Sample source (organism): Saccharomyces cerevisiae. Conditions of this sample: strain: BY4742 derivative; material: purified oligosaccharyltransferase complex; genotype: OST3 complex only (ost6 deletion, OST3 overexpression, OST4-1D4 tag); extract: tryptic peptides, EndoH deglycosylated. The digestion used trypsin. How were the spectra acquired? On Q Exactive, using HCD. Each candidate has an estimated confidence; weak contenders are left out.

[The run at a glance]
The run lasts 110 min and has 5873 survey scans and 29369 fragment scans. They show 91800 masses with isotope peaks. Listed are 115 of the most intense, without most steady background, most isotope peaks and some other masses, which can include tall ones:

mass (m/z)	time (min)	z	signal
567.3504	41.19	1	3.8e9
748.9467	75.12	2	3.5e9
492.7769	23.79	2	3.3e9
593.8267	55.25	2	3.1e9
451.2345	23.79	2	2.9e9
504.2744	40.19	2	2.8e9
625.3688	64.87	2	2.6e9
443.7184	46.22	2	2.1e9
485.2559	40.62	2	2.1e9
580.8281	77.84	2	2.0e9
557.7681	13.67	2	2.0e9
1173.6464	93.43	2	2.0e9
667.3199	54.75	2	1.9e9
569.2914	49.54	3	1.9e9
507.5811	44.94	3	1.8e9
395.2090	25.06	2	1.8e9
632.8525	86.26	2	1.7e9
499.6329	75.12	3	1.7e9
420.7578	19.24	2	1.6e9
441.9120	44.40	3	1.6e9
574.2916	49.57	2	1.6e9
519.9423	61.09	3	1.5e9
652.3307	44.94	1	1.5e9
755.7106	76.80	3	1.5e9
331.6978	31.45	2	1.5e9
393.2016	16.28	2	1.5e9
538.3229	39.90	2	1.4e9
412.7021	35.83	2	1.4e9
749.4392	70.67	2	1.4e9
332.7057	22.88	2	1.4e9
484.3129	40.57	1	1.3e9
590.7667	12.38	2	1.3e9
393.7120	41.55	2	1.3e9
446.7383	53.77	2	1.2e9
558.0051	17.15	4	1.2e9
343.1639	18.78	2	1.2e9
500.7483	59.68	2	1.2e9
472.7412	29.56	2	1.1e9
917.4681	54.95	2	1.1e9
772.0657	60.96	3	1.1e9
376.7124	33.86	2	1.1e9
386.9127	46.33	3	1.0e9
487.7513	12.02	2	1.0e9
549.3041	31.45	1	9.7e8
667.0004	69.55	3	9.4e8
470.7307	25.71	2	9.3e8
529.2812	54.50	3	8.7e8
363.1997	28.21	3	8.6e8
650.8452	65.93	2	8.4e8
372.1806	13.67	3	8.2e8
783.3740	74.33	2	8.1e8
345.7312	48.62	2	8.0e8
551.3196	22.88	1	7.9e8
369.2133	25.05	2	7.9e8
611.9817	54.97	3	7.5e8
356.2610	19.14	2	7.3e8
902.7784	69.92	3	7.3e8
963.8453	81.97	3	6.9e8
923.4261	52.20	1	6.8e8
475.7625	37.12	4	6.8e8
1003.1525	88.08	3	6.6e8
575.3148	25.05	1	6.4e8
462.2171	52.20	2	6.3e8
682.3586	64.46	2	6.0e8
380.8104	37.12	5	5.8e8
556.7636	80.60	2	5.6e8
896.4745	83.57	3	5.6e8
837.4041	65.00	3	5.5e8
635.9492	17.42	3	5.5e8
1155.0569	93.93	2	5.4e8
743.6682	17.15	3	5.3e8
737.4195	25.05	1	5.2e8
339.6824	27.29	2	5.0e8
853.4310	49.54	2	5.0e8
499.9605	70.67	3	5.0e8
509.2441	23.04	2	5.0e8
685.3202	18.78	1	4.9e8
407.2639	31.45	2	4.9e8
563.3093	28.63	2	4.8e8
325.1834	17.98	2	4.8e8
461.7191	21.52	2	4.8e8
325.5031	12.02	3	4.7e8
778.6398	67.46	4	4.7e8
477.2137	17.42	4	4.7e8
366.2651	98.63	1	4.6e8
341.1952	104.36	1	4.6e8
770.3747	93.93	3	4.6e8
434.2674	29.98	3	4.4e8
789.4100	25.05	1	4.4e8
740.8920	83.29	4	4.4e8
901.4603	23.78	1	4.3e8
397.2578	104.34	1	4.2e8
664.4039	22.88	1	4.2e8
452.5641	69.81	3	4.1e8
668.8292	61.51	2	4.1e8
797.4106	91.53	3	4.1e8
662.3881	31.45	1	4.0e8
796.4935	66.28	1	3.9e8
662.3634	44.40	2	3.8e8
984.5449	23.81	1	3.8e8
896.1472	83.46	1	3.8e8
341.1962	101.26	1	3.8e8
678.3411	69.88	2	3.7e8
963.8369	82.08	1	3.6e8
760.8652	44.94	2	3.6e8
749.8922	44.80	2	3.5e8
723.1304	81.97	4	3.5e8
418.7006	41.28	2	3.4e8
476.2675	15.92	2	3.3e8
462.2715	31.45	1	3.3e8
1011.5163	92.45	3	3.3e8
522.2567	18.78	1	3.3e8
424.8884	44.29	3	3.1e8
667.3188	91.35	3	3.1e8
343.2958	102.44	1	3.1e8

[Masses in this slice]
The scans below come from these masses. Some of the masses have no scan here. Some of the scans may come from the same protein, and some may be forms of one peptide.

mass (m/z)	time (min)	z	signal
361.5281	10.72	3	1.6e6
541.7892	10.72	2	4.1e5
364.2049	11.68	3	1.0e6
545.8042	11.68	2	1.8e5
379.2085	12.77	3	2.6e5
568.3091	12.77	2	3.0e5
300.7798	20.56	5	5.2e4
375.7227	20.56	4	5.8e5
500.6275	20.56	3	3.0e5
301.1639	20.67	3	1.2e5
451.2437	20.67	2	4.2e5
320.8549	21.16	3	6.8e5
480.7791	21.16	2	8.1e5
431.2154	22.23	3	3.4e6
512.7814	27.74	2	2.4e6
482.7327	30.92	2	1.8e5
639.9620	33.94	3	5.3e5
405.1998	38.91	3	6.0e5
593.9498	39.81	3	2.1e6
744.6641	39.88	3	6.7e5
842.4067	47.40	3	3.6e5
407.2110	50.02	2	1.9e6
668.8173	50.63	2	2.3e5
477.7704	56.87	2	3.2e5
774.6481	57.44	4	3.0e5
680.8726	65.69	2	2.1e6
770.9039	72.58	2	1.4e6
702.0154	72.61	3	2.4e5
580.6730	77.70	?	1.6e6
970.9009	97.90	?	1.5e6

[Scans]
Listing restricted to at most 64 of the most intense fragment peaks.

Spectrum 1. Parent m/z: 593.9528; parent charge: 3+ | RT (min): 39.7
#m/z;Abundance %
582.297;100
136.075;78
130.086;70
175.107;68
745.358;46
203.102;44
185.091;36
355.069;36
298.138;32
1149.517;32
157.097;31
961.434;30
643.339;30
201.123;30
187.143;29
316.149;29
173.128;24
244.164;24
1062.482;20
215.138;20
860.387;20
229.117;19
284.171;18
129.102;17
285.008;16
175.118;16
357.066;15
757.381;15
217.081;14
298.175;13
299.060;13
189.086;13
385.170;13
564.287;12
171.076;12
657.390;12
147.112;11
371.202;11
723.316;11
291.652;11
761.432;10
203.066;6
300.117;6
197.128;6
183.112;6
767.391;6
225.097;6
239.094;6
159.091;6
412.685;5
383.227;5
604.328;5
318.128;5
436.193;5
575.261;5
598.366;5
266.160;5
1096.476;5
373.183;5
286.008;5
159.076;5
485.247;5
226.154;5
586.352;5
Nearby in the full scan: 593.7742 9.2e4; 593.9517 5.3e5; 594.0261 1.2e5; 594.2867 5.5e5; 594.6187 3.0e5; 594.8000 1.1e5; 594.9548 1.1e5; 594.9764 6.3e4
Ions assigned: 147.11 y1 | 284.17 y2 | 371.20 y3 | 485.25 y4 | 582.30 y5 | 291.65 y5^2 | 745.36 y6 | 373.18 y6^2 | 860.39 y7 | 961.43 y8 | 1062.48 y9 | 1149.52 y10 | 575.26 y10^2 | 203.10 b2 | 129.10 y1-H2O | 130.09 y1-NH3 | 266.16 y2-H2O | 564.29 y5-H2O | 185.09 b2-H2O | 298.18 b3-H2O | 175.11 a2 | 171.08 int ST-H2O | 173.13 int SL-CO | 183.11 int SL-H2O | 187.14 int TL-CO | 189.09 int ST | 197.13 int TL-H2O | 201.12 int SL | 203.07 int DS | 215.14 int TL | 217.08 int TD | 225.10 int SH | 229.12 int LD | 298.14 int LDS-H2O | 300.12 int TTD-H2O | 316.15 int LDS | 318.13 int TTD | 436.19 int PNSH | 136.08 imm Y
Peptide: TTLDSLSTTDYPNSHK
Estimated probability: 99%
Also possible: none in contention
Source protein: Chitin synthase 3 (CHS3, P29465)

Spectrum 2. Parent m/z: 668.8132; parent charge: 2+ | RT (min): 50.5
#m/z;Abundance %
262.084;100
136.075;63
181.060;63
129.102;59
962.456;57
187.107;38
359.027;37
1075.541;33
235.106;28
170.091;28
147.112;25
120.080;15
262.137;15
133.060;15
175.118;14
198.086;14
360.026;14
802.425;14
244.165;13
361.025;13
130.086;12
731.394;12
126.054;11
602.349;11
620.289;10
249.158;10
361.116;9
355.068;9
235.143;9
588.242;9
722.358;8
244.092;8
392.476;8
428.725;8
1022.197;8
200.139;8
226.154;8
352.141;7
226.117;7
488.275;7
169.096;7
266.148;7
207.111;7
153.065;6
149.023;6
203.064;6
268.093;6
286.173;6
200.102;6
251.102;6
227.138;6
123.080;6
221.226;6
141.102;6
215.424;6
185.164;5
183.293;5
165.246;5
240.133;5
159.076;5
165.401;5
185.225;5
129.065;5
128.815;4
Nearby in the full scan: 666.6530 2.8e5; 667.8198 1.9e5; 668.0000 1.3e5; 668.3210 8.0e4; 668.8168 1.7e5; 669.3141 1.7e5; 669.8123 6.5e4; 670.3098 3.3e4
Ions assigned: 147.11 y1 | 262.14 y2 | 602.35 y5 | 731.39 y6 | 802.43 y7 | 962.46 y8 | 1075.54 y9 | 262.08 b2 | 129.10 y1-H2O | 130.09 y1-NH3 | 198.09 b2-CH4SO | 361.12 int C(+57.02)AE
Peptide: NM(+15.99)IC(+57.02)AENLLDK
Estimated probability: 99%
Also possible: none in contention
Source protein: Coupling of ubiquitin conjugation to ER degradation protein 1 (CUE1, P38428)

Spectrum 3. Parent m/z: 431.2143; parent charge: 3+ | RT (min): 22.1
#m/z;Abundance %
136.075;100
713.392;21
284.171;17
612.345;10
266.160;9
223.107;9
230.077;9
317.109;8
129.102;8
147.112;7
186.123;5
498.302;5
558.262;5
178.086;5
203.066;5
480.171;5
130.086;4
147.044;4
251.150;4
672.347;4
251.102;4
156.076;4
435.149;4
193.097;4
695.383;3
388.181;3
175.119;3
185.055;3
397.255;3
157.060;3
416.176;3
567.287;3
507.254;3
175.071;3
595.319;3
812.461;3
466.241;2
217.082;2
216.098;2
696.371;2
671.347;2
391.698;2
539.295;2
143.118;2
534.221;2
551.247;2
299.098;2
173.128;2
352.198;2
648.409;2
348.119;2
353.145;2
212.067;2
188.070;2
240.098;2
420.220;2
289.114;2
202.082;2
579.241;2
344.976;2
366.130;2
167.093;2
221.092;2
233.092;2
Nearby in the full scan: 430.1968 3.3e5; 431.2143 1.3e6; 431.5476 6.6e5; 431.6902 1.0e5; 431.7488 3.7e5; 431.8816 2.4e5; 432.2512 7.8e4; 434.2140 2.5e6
Ions assigned: 147.11 y1 | 284.17 y2 | 397.26 y3 | 498.30 y4 | 612.35 y5 | 713.39 y6 | 812.46 y7 | 251.10 b2 | 366.13 b3 | 480.17 b4 | 579.24 b5 | 129.10 y1-H2O | 130.09 y1-NH3 | 266.16 y2-H2O | 595.32 y5-NH3 | 695.38 y6-H2O | 696.37 y6-NH3 | 233.09 b2-H2O | 348.12 b3-H2O | 223.11 a2 | 551.25 a5 | 175.07 int SD-CO | 185.06 int SD-H2O | 202.08 int DN-CO | 203.07 int SD | 216.10 int TN | 230.08 int DN | 251.15 int LH | 299.10 int SDN-H2O | 317.11 int SDN | 352.20 int TLH | 416.18 int SDNV | 466.24 int NTLH | 136.08 imm Y
Peptide: YSDNVTNTLHK
Estimated probability: 99%
Also possible: none in contention
Source protein: Chitin synthase 3 (CHS3, P29465)

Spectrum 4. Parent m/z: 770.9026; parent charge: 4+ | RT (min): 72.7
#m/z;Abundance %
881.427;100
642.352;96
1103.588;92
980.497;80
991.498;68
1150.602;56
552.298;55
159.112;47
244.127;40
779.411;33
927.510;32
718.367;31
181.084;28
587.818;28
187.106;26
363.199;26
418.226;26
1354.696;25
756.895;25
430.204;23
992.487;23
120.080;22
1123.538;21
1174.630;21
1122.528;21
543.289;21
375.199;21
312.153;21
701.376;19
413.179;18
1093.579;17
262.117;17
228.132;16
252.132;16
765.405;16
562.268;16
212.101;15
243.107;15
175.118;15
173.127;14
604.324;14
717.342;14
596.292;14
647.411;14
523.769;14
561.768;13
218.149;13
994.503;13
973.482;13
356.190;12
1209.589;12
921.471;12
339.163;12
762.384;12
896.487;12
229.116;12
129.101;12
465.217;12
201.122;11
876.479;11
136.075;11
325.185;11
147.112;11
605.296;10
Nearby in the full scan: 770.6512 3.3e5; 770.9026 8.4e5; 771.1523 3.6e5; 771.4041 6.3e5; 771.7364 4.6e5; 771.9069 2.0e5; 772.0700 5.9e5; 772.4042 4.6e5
Ions assigned: 175.12 y1 | 642.35 y5 | 779.41 y6 | 1103.59 y9 | 552.30 y9^2 | 1174.63 y10 | 587.82 y10^2 | 701.38 y12^2 | 765.41 y13^2 | 465.22 b5 | 562.27 b6 | 762.38 b8 | 991.50 b10 | 1122.53 b11 | 561.77 b11^2 | 543.29 y9-H2O^2 | 756.90 y13-NH3^2 | 921.47 y16-NH3^2 | 973.48 b10-H2O | 717.34 b14-H2O^2 | 173.13 int VT-CO | 201.12 int VT | 212.10 int PN | 228.13 int VQ | 229.12 int VE | 243.11 int QN | 325.19 int PNL | 356.19 int QNL | 1123.54 b11 isotope
Peptide: VNGGHPVTTQMVETVQNLAPNLHPEQIR isolated at M+1
Estimated probability: 90%
Also possible: none in contention
Source protein: Coupling of ubiquitin conjugation to ER degradation protein 1 (CUE1, P38428)

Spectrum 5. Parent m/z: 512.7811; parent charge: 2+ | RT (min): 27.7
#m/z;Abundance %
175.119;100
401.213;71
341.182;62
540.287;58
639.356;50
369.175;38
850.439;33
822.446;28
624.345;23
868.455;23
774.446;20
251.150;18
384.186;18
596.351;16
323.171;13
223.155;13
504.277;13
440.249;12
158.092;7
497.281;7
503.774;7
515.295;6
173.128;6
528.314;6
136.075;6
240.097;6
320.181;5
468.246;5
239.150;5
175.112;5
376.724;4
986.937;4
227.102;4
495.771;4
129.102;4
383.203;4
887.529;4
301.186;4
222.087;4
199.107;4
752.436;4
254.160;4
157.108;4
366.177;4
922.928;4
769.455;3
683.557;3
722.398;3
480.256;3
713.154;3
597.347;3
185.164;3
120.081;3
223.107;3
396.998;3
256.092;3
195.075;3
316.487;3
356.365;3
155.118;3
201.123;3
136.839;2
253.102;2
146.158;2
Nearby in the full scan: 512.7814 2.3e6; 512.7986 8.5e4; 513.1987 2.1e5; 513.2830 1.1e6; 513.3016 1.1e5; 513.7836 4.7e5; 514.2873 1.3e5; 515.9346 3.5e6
Ions assigned: 175.12 y1 | 401.21 y3 | 256.09 b3 | 369.18 b4 | 468.25 b5 | 624.35 b6 | 850.44 b8 | 157.11 y1-H2O | 158.09 y1-NH3 | 383.20 y3-H2O | 384.19 y3-NH3 | 540.29 y4-NH3 | 639.36 y5-NH3 | 320.18 y5-NH3^2 | 752.44 y6-NH3 | 376.72 y6-NH3^2 | 341.18 a4 | 440.25 a5 | 596.35 a6 | 822.45 a8 | 503.77 parent-H2O^2 | 173.13 int SL-CO | 199.11 int PE-CO | 201.12 int SL | 227.10 int PE | 254.16 int RP
Peptide: (-17.03)-QGSLVRPER
Estimated probability: 99%
Also possible: none in contention
Source protein: Chitin synthase 3 (CHS3, P29465)

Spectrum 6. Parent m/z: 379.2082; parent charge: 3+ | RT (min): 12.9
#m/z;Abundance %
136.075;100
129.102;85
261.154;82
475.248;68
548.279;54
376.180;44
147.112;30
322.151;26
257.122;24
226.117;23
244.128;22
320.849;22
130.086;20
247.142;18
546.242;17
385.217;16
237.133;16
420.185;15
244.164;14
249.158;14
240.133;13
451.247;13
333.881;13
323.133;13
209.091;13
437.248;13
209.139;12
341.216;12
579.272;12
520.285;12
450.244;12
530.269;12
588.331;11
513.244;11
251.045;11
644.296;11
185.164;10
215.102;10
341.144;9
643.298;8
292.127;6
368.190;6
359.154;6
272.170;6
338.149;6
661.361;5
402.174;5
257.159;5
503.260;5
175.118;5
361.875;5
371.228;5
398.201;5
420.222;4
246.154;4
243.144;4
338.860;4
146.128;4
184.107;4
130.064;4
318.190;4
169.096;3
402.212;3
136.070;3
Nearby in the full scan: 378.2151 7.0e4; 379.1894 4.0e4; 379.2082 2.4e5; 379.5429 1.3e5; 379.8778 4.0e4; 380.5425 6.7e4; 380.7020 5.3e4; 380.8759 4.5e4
Ions assigned: 147.11 y1 | 261.15 y2 | 376.18 y3 | 475.25 y4 | 588.33 y5 | 257.16 b2 | 385.22 b4 | 548.28 b5 | 661.36 b6 | 129.10 y1-H2O | 130.09 y1-NH3 | 243.14 y2-H2O | 244.13 y2-NH3 | 359.15 y3-NH3 | 240.13 b2-NH3 | 368.19 b4-NH3 | 184.11 b4-H2O^2 | 530.27 b5-H2O | 520.29 a5 | 215.10 int VD | 257.12 int QGA | 292.13 int GAY | 420.19 int QGAY | 136.08 imm Y
Peptide: KQGAYIVDNK
Estimated probability: 99%
Also possible: none in contention
Source protein: Chitin synthase 3 (CHS3, P29465)

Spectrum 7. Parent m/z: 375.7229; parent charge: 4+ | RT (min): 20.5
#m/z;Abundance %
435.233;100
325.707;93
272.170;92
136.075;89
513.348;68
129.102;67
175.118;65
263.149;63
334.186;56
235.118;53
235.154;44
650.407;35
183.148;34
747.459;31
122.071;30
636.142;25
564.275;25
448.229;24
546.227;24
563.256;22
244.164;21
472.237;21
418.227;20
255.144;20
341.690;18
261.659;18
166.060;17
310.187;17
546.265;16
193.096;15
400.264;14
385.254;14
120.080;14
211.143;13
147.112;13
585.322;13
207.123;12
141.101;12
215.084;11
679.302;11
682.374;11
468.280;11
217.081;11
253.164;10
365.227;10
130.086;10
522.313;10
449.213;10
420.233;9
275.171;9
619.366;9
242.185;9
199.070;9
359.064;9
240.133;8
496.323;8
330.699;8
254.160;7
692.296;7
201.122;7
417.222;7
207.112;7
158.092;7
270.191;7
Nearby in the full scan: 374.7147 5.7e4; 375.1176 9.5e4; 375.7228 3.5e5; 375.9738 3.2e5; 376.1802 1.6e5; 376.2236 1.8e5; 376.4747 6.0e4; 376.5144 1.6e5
Ions assigned: 147.11 y1 | 244.16 y2 | 400.26 y3 | 513.35 y4 | 650.41 y5 | 325.71 y5^2 | 747.46 y6 | 129.10 y1-H2O | 130.09 y1-NH3 | 496.32 y4-NH3 | 417.22 b8-NH3^2 | 141.10 a2
Peptide: APLKEVDPHLRPK
Estimated probability: 99%
Also possible: none in contention
Source protein: Chitin synthase 3 (CHS3, P29465)

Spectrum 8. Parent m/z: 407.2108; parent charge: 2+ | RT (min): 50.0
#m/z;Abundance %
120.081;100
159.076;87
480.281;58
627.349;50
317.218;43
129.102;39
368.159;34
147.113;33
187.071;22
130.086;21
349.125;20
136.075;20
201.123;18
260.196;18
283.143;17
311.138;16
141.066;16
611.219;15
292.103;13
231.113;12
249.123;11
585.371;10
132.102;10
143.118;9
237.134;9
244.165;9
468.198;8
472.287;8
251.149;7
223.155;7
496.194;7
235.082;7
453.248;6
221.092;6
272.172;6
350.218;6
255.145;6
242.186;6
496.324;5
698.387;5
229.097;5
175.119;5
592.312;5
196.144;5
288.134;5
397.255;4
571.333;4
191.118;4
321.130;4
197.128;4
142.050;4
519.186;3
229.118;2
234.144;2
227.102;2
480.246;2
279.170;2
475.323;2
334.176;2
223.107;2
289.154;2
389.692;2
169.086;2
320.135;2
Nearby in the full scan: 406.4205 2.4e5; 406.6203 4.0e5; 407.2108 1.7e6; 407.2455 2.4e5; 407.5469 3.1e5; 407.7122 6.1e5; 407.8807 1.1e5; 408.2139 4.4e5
Ions assigned: 147.11 y1 | 260.20 y2 | 317.22 y3 | 480.28 y4 | 627.35 y5 | 698.39 y6 | 187.07 b2 | 129.10 y1-H2O | 130.09 y1-NH3 | 242.19 y2-H2O | 159.08 a2 | 221.09 int YG | 283.14 int FY-CO | 311.14 int FY | 334.18 int YGL | 368.16 int FYG | 120.08 imm F | 136.08 imm Y
Peptide: DAFYGLK
Estimated probability: 99%
Also possible: none in contention
Source protein: Chitin synthase 3 (CHS3, P29465)

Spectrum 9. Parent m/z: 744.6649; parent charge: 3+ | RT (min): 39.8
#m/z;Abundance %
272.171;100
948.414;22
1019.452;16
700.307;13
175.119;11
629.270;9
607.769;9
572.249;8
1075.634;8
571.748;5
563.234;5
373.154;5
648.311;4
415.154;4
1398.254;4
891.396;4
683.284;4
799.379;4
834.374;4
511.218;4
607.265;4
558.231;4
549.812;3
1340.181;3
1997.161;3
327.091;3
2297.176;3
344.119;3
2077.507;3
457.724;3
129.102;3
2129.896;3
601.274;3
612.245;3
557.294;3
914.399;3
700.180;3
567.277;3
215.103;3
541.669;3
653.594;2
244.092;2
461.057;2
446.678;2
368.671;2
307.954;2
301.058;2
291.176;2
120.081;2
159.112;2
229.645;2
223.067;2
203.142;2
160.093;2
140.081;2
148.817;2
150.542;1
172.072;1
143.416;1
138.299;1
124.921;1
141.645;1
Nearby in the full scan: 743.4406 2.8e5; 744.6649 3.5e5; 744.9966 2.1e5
Ions assigned: 175.12 y1 | 272.17 y2 | 648.31 y5 | 834.37 y7 | 891.40 y8 | 948.41 y9 | 1019.45 y10 | 373.15 b4 | 558.23 b6 | 629.27 b7 | 700.31 b8 | 799.38 b9 | 914.40 b10 | 612.25 b7-NH3 | 683.28 b8-NH3 | 601.27 a7 | 172.07 int GGG | 215.10 int VD | 244.09 int GGE | 344.12 int DNN | 415.15 int DNNA | 120.08 imm F
Peptide: APM(+15.99)GANAAVDNNAAGGGEFNDPR
Estimated probability: 99%
Also possible: none in contention
Source protein: Coupling of ubiquitin conjugation to ER degradation protein 1 (CUE1, P38428)

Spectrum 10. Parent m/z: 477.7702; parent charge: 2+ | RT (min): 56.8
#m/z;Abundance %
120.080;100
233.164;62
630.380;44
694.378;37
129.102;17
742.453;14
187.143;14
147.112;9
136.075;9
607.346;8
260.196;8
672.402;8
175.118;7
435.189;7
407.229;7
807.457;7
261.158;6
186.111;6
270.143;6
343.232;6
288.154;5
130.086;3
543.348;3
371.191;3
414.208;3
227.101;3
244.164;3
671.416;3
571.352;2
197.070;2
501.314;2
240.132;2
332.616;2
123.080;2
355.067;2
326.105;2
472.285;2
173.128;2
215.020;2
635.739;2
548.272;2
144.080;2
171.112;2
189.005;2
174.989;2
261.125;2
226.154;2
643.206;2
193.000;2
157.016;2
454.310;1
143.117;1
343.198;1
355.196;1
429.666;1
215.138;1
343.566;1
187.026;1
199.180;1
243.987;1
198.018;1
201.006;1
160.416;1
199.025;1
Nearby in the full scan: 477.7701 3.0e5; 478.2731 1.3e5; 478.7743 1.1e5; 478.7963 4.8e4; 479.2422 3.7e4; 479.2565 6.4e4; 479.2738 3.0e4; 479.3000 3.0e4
Ions assigned: 147.11 y1 | 260.20 y2 | 407.23 y3 | 607.35 y5 | 694.38 y6 | 807.46 y7 | 261.16 b2 | 129.10 y1-H2O | 130.09 y1-NH3 | 343.23 y3-CH4SO | 543.35 y5-CH4SO | 630.38 y6-CH4SO | 233.16 a2 | 261.13 int LM(+15.99) | 270.14 int LSS-H2O | 288.15 int LSS | 435.19 int SSLM(+15.99) | 120.08 imm F
Peptide: FLSSLM(+15.99)LK
Estimated probability: 99%
Also possible: none in contention
Source protein: Chitin synthase 3 (CHS3, P29465)

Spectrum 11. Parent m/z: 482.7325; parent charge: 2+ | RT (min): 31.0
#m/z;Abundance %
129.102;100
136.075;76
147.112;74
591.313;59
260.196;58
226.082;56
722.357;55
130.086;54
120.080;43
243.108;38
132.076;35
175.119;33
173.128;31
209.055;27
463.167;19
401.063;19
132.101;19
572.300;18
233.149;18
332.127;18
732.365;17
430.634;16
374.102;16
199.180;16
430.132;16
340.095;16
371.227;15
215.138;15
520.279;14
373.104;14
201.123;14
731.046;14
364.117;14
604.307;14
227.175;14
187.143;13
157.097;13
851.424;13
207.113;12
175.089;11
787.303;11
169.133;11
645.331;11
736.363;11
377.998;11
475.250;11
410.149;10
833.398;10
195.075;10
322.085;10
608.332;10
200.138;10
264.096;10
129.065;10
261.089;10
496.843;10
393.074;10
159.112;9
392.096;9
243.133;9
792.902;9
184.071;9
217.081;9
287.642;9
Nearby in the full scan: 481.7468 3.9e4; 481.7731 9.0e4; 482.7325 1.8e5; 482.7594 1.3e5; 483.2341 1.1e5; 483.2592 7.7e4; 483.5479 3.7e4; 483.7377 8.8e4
Ions assigned: 147.11 y1 | 260.20 y2 | 520.28 y4 | 591.31 y5 | 722.36 y6 | 243.11 b2 | 129.10 y1-H2O | 130.09 y1-NH3 | 371.23 y3-H2O | 226.08 b2-NH3 | 332.13 int AME | 463.17 int MAME
Peptide: NQMAMEIK
Estimated probability: 99%
Also possible: none in contention
Source protein: Delta(7)-sterol 5(6)-desaturase ERG3 (ERG3, P32353)

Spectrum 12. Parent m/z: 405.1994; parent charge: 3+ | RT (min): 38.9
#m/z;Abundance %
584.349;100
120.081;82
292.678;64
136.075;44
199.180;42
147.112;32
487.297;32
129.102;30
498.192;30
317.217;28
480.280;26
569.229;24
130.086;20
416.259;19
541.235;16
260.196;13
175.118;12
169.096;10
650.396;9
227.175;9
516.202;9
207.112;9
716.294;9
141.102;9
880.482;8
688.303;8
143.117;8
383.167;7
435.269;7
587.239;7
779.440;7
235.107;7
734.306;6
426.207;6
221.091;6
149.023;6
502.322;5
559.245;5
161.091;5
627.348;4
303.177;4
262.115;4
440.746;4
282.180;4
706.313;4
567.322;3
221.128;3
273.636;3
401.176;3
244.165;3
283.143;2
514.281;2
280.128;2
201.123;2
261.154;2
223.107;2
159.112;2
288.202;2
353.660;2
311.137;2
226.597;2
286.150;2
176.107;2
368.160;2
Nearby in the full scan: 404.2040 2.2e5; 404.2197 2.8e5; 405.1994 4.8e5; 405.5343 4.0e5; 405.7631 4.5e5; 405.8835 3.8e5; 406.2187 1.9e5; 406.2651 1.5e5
Relative to scan 8, this peptide measures about 400.17 Da heavier. Recurring here: scan 8's y1, y2, y3, y4 and y5. Shifted by that mass: that scan's b2 to 587.24 (b5 here).
Ions assigned: 147.11 y1 | 260.20 y2 | 317.22 y3 | 159.11 y3^2 | 480.28 y4 | 627.35 y5 | 401.18 b3 | 516.20 b4 | 587.24 b5 | 734.31 b6 | 129.10 y1-H2O | 130.09 y1-NH3 | 383.17 b3-H2O | 498.19 b4-H2O | 569.23 b5-H2O | 716.29 b6-H2O | 559.25 a5 | 706.31 a6 | 221.09 int YG | 283.14 int FY-CO | 311.14 int FY | 368.16 int FYG | 120.08 imm F | 136.08 imm Y
Peptide: EDRDAFYGLK
Estimated probability: 99%
Also possible: none in contention
Source protein: Chitin synthase 3 (CHS3, P29465)

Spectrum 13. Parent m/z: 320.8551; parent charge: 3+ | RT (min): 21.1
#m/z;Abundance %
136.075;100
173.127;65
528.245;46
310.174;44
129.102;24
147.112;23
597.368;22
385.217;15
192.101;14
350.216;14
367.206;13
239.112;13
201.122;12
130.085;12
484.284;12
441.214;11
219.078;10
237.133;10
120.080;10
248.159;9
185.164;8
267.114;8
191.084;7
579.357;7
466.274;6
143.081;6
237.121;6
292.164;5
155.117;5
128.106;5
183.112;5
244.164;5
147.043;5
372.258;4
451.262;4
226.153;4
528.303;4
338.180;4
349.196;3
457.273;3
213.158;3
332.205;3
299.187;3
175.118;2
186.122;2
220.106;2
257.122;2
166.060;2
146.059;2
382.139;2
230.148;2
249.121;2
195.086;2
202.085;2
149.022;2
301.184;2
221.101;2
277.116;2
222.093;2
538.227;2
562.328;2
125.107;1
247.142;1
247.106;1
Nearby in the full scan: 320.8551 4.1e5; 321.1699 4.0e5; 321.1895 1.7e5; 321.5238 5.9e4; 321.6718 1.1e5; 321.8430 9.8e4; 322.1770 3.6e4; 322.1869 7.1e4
Ions assigned: 147.11 y1 | 248.16 y2 | 385.22 y3 | 484.28 y4 | 597.37 y5 | 299.19 y5^2 | 129.10 y1-H2O | 130.09 y1-NH3 | 230.15 y2-H2O | 367.21 y3-H2O | 466.27 y4-H2O | 579.36 y5-H2O | 247.11 b2-H2O | 237.12 a2 | 338.18 int VHT | 350.22 int LVH | 451.26 int LVHT | 136.08 imm Y
Peptide: YTVLVHTK
Estimated probability: 99%
Also possible: none in contention
Source protein: Iron transport multicopper oxidase FET3 (FET3, P38993)

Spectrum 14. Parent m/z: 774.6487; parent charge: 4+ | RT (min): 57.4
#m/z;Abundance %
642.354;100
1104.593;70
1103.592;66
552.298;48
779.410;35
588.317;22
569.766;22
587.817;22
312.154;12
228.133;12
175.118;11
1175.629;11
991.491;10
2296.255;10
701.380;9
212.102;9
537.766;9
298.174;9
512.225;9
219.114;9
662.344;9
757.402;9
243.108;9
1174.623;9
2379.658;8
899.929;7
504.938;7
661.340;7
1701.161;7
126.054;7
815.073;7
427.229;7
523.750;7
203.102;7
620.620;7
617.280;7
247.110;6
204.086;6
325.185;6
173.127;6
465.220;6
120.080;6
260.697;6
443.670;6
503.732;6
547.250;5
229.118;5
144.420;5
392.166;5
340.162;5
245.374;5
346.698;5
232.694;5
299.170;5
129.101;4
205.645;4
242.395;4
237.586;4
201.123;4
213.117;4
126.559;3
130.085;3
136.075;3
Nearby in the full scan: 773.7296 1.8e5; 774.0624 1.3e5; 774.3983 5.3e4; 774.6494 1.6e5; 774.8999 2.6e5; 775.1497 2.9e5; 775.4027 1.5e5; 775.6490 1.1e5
Ions assigned: 175.12 y1 | 642.35 y5 | 779.41 y6 | 298.17 y7^3 | 1103.59 y9 | 552.30 y9^2 | 1174.62 y10 | 587.82 y10^2 | 701.38 y12^2 | 465.22 b5 | 661.34 b7 | 991.49 b10 | 569.77 b11^2 | 173.13 int VT-CO | 201.12 int VT | 203.10 int TT | 212.10 int PN | 219.11 int M(+15.99)V-CO | 228.13 int VQ | 229.12 int VE | 243.11 int QN | 247.11 int M(+15.99)V | 299.17 int NLA | 325.19 int PNL | 427.23 int QNLA | 588.32 y10^2 isotope | 1104.59 y9 isotope | 1175.63 y10 isotope
Peptide: VNGGHPVTTQM(+15.99)VETVQNLAPNLHPEQIR
Estimated probability: 90%
Also possible: none in contention
Source protein: Coupling of ubiquitin conjugation to ER degradation protein 1 (CUE1, P38428)

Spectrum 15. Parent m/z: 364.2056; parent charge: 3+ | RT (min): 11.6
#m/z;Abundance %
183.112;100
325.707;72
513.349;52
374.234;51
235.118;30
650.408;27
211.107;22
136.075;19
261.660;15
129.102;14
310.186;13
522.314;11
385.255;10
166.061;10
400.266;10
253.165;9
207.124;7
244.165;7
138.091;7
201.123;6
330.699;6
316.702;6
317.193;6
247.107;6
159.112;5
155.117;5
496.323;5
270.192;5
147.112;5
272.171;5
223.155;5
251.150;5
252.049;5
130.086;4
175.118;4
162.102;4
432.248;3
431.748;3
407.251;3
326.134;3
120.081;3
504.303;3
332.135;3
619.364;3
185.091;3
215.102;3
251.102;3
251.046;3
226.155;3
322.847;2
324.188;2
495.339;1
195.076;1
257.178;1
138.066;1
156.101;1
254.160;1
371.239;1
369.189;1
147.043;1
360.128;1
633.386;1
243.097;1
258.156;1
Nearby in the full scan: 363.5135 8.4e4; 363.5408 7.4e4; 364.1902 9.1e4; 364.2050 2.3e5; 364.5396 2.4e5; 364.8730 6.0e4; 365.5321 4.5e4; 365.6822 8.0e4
Compared with scan 7, this peptide measures about 409.27 Da lighter. The peaks in common include that scan's y1, y2, y3, y4, y5 and y5^2.
Ions assigned: 147.11 y1 | 244.17 y2 | 400.27 y3 | 513.35 y4 | 257.18 y4^2 | 650.41 y5 | 325.71 y5^2 | 374.23 y6^2 | 431.75 y7^2 | 129.10 y1-H2O | 130.09 y1-NH3 | 226.16 y2-H2O | 495.34 y4-H2O | 496.32 y4-NH3 | 633.39 y5-NH3 | 317.19 y5-NH3^2 | 211.11 b2-H2O | 326.13 b3-H2O | 201.12 a2 | 207.12 int PH-CO | 215.10 int VD | 223.16 int HL-CO | 235.12 int PH | 251.15 int HL | 254.16 int RP | 270.19 int LR | 407.25 int HLR | 504.30 int PHLR | 432.25 y7^2 isotope
Peptide: EVDPHLRPK
Estimated probability: 99%
Also possible: none in contention
Source protein: Chitin synthase 3 (CHS3, P29465)

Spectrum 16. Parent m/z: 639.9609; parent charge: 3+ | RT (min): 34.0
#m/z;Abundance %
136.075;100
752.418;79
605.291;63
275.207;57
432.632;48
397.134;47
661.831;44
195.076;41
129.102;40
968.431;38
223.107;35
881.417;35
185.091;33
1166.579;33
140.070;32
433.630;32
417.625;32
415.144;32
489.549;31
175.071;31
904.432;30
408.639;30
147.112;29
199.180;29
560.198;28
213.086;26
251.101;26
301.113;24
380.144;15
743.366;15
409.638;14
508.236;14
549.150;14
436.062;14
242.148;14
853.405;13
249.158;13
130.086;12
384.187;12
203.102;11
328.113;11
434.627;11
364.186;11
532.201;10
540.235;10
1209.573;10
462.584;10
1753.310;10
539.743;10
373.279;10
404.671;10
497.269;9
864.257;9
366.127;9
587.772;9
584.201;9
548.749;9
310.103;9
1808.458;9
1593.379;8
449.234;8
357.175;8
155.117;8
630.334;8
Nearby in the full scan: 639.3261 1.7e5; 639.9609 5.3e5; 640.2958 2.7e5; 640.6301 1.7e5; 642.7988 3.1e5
Ions assigned: 147.11 y1 | 275.21 y2 | 853.41 y7 | 968.43 y8 | 548.75 y9^2 | 1209.57 y10 | 605.29 y10^2 | 661.83 y11^2 | 743.37 y12^2 | 129.10 y1-H2O | 130.09 y1-NH3 | 904.43 y8-CH4SO | 539.74 y9-H2O^2 | 540.24 y9-NH3^2 | 213.09 b2-H2O | 328.11 b3-H2O | 415.14 b4-H2O | 203.10 a2 | 357.18 int LQD | 364.19 int SYL | 366.13 int DSY | 136.08 imm Y
Peptide: ETDSYLLQDM(+15.99)NTTDKK
Estimated probability: 99%
Also possible: none in contention
Source protein: Chitin synthase 3 (CHS3, P29465)

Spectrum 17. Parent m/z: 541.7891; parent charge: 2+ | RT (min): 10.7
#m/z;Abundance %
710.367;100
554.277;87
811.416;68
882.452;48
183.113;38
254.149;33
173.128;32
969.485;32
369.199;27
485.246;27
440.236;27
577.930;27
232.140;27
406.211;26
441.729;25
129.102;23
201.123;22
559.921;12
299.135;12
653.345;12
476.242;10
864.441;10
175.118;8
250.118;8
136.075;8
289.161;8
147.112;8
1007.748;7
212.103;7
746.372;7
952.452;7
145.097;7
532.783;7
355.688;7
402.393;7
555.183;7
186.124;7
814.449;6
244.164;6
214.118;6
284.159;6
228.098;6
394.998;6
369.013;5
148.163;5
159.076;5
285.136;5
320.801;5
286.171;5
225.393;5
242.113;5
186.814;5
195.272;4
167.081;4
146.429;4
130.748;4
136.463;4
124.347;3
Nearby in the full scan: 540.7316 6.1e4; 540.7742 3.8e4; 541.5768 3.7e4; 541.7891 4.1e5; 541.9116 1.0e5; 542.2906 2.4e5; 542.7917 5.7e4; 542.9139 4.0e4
Ions assigned: 175.12 y1 | 232.14 y2 | 369.20 y3 | 440.24 y4 | 554.28 y5 | 653.35 y6 | 710.37 y7 | 355.69 y7^2 | 811.42 y8 | 406.21 y8^2 | 882.45 y9 | 441.73 y9^2 | 969.49 y10 | 485.25 y10^2 | 201.12 b2 | 864.44 y9-H2O | 952.45 y10-NH3 | 476.24 y10-H2O^2 | 183.11 b2-H2O | 254.15 b3-H2O | 173.13 a2 | 244.16 a3 | 532.78 parent-H2O^2 | 159.08 int SA | 186.12 int VN-CO | 214.12 int VN
Peptide: LSATGVNAHGR
Estimated probability: 99%
Also possible: none in contention
Source protein: Coupling of ubiquitin conjugation to ER degradation protein 1 (CUE1, P38428)

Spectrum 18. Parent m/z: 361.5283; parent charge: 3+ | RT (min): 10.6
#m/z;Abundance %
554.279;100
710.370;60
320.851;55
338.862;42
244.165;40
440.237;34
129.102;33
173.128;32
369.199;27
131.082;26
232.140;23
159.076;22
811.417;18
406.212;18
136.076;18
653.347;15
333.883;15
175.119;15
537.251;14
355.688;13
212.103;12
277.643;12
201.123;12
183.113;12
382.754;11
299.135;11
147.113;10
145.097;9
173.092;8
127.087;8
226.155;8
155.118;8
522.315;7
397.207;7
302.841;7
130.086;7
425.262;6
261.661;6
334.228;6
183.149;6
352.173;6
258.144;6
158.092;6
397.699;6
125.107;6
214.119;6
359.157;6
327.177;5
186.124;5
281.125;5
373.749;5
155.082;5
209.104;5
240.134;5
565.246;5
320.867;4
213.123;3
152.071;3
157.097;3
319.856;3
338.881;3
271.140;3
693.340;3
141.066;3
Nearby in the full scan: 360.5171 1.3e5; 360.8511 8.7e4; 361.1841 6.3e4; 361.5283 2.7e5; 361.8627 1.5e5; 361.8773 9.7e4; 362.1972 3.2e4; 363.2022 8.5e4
The same neutral mass as scan 17, in a different charge state and at about the same time. The peaks in common include scan 17's y3, y4, y5, y6, y7, y7^2, y8 and y8^2.
Ions assigned: 175.12 y1 | 232.14 y2 | 369.20 y3 | 440.24 y4 | 554.28 y5 | 277.64 y5^2 | 653.35 y6 | 327.18 y6^2 | 710.37 y7 | 355.69 y7^2 | 811.42 y8 | 406.21 y8^2 | 201.12 b2 | 158.09 y1-NH3 | 352.17 y3-NH3 | 537.25 y5-NH3 | 693.34 y7-NH3 | 397.21 y8-H2O^2 | 397.70 y8-NH3^2 | 183.11 b2-H2O | 173.13 a2 | 244.17 a3 | 129.10 int GV-CO | 131.08 int SA-CO | 141.07 int SA-H2O | 145.10 int AT-CO | 155.08 int AT-H2O | 157.10 int GV | 159.08 int SA | 173.09 int AT | 186.12 int VN-CO | 209.10 int AH | 214.12 int VN | 240.13 int TGV-H2O | 258.14 int TGV | 271.14 int GVN
Peptide: LSATGVNAHGR
Estimated probability: 99%
Also possible: none in contention
Source protein: Coupling of ubiquitin conjugation to ER degradation protein 1 (CUE1, P38428)

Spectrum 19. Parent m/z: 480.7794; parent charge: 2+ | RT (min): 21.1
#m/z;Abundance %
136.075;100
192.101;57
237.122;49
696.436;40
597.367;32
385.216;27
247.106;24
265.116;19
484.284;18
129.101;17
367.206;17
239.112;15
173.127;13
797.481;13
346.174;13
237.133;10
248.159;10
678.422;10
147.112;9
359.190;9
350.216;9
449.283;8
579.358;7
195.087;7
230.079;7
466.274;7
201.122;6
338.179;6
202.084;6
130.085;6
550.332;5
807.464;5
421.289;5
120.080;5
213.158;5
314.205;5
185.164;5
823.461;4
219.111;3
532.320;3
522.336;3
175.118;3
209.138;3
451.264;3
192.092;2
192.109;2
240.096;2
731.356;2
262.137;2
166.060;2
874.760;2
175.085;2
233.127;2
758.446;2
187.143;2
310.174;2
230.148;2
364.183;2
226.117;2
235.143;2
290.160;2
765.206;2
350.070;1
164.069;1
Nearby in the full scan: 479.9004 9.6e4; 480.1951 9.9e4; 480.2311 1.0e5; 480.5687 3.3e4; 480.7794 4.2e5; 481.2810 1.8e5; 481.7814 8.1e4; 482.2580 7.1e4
Same neutral mass as scan 13, in a different charge state and at about the same time. The peaks in common include that scan's y1, y2, y3, y4 and y5.
Ions assigned: 147.11 y1 | 248.16 y2 | 385.22 y3 | 484.28 y4 | 597.37 y5 | 696.44 y6 | 797.48 y7 | 265.12 b2 | 364.18 b3 | 129.10 y1-H2O | 130.09 y1-NH3 | 230.15 y2-H2O | 367.21 y3-H2O | 466.27 y4-H2O | 579.36 y5-H2O | 678.42 y6-H2O | 247.11 b2-H2O | 346.17 b3-H2O | 237.12 a2 | 173.13 int TV-CO | 185.16 int VL-CO | 201.12 int TV | 209.14 int VH-CO | 213.16 int VL | 237.13 int VH | 239.11 int HT | 314.21 int TVL | 338.18 int VHT | 350.22 int LVH | 449.28 int VLVH | 451.26 int LVHT | 136.08 imm Y
Peptide: YTVLVHTK
Estimated probability: 99%
Also possible: none in contention
Source protein: Iron transport multicopper oxidase FET3 (FET3, P38993)

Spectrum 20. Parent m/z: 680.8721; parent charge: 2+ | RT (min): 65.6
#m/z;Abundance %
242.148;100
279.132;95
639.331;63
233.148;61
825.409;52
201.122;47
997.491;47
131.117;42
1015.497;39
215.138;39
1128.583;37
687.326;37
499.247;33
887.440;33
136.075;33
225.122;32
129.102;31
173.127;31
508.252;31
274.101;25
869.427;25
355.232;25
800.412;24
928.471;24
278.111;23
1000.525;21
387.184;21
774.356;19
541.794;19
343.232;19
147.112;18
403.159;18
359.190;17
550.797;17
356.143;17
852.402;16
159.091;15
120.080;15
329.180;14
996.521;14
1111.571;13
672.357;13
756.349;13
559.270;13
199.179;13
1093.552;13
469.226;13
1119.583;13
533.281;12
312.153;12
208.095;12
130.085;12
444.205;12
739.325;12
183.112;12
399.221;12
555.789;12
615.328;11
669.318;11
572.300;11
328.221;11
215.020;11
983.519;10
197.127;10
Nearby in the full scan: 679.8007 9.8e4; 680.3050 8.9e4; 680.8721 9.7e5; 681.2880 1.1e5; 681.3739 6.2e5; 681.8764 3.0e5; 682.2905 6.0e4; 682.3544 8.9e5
Ions assigned: 233.15 y2 | 1119.58 y10 | 242.15 b2 | 329.18 b3 | 444.21 b4 | 572.30 b5 | 687.33 b6 | 800.41 b7 | 928.47 b8 | 1015.50 b9 | 508.25 b9^2 | 1128.58 b10 | 215.14 y2-H2O | 328.22 y3-H2O | 225.12 b2-NH3 | 312.15 b3-NH3 | 669.32 b6-H2O | 997.49 b9-H2O | 499.25 b9-H2O^2 | 555.79 b10-H2O^2 | 672.36 parent-NH3^2 | 173.13 int SL-CO | 183.11 int SL-H2O | 201.12 int SL
Peptide: LQSDKDLQSLLT
Estimated probability: 99%
Also possible: none in contention
Source protein: Coupling of ubiquitin conjugation to ER degradation protein 1 (CUE1, P38428)

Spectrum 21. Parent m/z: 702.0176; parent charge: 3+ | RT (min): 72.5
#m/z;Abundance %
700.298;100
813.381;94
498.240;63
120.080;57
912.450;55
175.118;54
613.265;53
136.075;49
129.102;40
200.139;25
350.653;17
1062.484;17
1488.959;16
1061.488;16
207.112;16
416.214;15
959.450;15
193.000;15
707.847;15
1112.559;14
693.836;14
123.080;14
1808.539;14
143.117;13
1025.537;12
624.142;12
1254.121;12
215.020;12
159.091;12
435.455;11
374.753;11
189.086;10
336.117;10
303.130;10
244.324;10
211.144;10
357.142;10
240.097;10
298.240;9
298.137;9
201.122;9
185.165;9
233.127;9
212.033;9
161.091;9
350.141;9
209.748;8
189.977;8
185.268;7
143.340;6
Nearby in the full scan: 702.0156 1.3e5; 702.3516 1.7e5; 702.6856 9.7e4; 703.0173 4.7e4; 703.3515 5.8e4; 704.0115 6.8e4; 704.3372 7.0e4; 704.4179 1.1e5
Ions assigned: 175.12 y1 | 498.24 y4 | 613.27 y5 | 700.30 y6 | 350.65 y6^2 | 813.38 y7 | 912.45 y8 | 1025.54 y9 | 1112.56 y10 | 189.09 b2 | 303.13 b3 | 416.21 b4 | 1061.49 b10-H2O | 161.09 a2 | 201.12 int LS | 336.12 int GYD | 136.08 imm Y | 1062.48 b10-H2O isotope
Peptide: TSNLQGYDLSLVLSN(+0.98)GHER
Estimated probability: 99%
Also possible: none in contention
Source protein: Chitin synthase 3 (CHS3, P29465)

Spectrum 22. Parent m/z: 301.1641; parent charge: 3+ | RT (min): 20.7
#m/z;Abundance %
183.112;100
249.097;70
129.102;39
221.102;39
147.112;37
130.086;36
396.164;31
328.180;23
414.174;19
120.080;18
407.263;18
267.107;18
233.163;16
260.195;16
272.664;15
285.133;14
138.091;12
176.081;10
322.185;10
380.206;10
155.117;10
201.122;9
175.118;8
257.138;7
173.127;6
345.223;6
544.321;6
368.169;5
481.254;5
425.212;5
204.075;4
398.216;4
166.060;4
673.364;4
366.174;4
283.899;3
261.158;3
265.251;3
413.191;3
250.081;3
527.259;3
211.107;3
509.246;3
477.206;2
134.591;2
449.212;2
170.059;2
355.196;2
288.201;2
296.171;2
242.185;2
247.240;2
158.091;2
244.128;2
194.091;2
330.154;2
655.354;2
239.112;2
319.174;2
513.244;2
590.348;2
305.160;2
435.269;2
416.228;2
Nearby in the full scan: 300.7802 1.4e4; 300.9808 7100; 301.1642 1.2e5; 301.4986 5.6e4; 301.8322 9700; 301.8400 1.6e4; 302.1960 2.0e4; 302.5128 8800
Ions assigned: 147.11 y1 | 260.20 y2 | 407.26 y3 | 544.32 y4 | 272.66 y4^2 | 673.36 y5 | 129.10 y1-H2O | 130.09 y1-NH3 | 242.19 y2-H2O | 655.35 y5-H2O | 328.18 y5-H2O^2 | 211.11 b2-H2O | 477.21 b4-H2O | 201.12 a2 | 366.17 int VEH | 396.16 int EHF-H2O | 398.22 int HFI | 414.17 int EHF | 513.24 int VEHF | 527.26 int EHFI | 120.08 imm F
Peptide: EVEHFIK
Estimated probability: 99%
Also possible: none in contention
Source protein: Delta(7)-sterol 5(6)-desaturase ERG3 (ERG3, P32353)

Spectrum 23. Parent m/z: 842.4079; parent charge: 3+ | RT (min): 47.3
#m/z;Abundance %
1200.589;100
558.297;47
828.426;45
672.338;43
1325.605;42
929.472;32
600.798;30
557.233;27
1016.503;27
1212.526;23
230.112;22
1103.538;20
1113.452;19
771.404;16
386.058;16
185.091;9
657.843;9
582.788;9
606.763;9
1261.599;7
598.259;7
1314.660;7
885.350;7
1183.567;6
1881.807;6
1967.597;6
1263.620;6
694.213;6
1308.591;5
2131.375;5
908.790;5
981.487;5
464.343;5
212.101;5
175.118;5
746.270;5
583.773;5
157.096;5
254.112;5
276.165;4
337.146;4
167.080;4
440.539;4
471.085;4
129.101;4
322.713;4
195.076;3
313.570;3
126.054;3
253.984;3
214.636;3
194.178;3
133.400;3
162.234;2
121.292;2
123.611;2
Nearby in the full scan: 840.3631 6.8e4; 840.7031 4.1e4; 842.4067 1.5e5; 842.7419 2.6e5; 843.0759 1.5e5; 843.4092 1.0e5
Ions assigned: 175.12 y1 | 276.17 y2 | 558.30 y5 | 672.34 y6 | 771.40 y7 | 828.43 y8 | 929.47 y9 | 1016.50 y10 | 1103.54 y11 | 1200.59 y12 | 600.80 y12^2 | 230.11 b2 | 885.35 b7 | 1113.45 b9 | 557.23 b9^2 | 1212.53 b10 | 606.76 b10^2 | 1325.61 b11 | 1183.57 y12-NH3 | 212.10 b2-H2O | 598.26 b10-NH3^2 | 1308.59 b11-NH3 | 129.10 int GV-CO | 157.10 int GV | 167.08 int PS-H2O | 185.09 int PS
Peptide: TQEQM(+15.99)NHLDVLPSSTGVNPNATR
Estimated probability: 99%
Also possible: none in contention
Source protein: Chitin synthase 3 (CHS3, P29465)

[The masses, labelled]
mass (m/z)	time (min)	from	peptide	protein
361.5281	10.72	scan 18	LSATGVNAHGR	CUE1
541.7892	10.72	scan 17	LSATGVNAHGR	CUE1
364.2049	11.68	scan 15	EVDPHLRPK	CHS3
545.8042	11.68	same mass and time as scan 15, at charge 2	EVDPHLRPK	CHS3
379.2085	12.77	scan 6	KQGAYIVDNK	CHS3
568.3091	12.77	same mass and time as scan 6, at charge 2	KQGAYIVDNK	CHS3
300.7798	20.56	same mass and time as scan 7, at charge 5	APLKEVDPHLRPK	CHS3
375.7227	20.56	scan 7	APLKEVDPHLRPK	CHS3
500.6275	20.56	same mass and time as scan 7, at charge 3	APLKEVDPHLRPK	CHS3
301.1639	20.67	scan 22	EVEHFIK	ERG3
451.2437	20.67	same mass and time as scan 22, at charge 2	EVEHFIK	ERG3
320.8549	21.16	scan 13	YTVLVHTK	FET3
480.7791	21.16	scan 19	YTVLVHTK	FET3
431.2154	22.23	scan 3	YSDNVTNTLHK	CHS3
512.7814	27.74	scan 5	(-17.03)-QGSLVRPER	CHS3
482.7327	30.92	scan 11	NQMAMEIK	ERG3
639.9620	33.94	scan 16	ETDSYLLQDM(+15.99)NTTDKK	CHS3
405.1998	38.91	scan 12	EDRDAFYGLK	CHS3
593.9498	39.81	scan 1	TTLDSLSTTDYPNSHK	CHS3
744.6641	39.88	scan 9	APM(+15.99)GANAAVDNNAAGGGEFNDPR	CUE1
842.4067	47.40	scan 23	TQEQM(+15.99)NHLDVLPSSTGVNPNATR	CHS3
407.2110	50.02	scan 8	DAFYGLK	CHS3
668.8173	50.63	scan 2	NM(+15.99)IC(+57.02)AENLLDK	CUE1
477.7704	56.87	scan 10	FLSSLM(+15.99)LK	CHS3
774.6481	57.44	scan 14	VNGGHPVTTQM(+15.99)VETVQNLAPNLHPEQIR	CUE1
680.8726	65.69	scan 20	LQSDKDLQSLLT	CUE1
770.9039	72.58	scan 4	VNGGHPVTTQMVETVQNLAPNLHPEQIR isolated at M+1	CUE1
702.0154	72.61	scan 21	TSNLQGYDLSLVLSN(+0.98)GHER	CHS3
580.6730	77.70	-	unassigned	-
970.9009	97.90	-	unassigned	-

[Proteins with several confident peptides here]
- Scans 1, 3, 5, 6, 7, 8, 10, 12, 15, 16, 21 and 23: 12 peptides of Chitin synthase 3 (CHS3, P29465). These scans cover residues 38-46, 63-85, 104-119, 348-357, 408-426, 483-492, 512-524, 670-685, 935-945 and 956-963 of its 1165 residues.
- Scans 2, 4, 9, 14, 17, 18 and 20: 5 peptides of Coupling of ubiquitin conjugation to ER degradation protein 1 (CUE1, P38428). These scans cover residues 34-44, 59-86, 119-141, 144-154 and 192-203 of its 203 residues.
- Scans 11 and 22: 2 peptides of Delta(7)-sterol 5(6)-desaturase ERG3 (ERG3, P32353). These scans cover residues 133-140 and 338-344 of its 365 residues.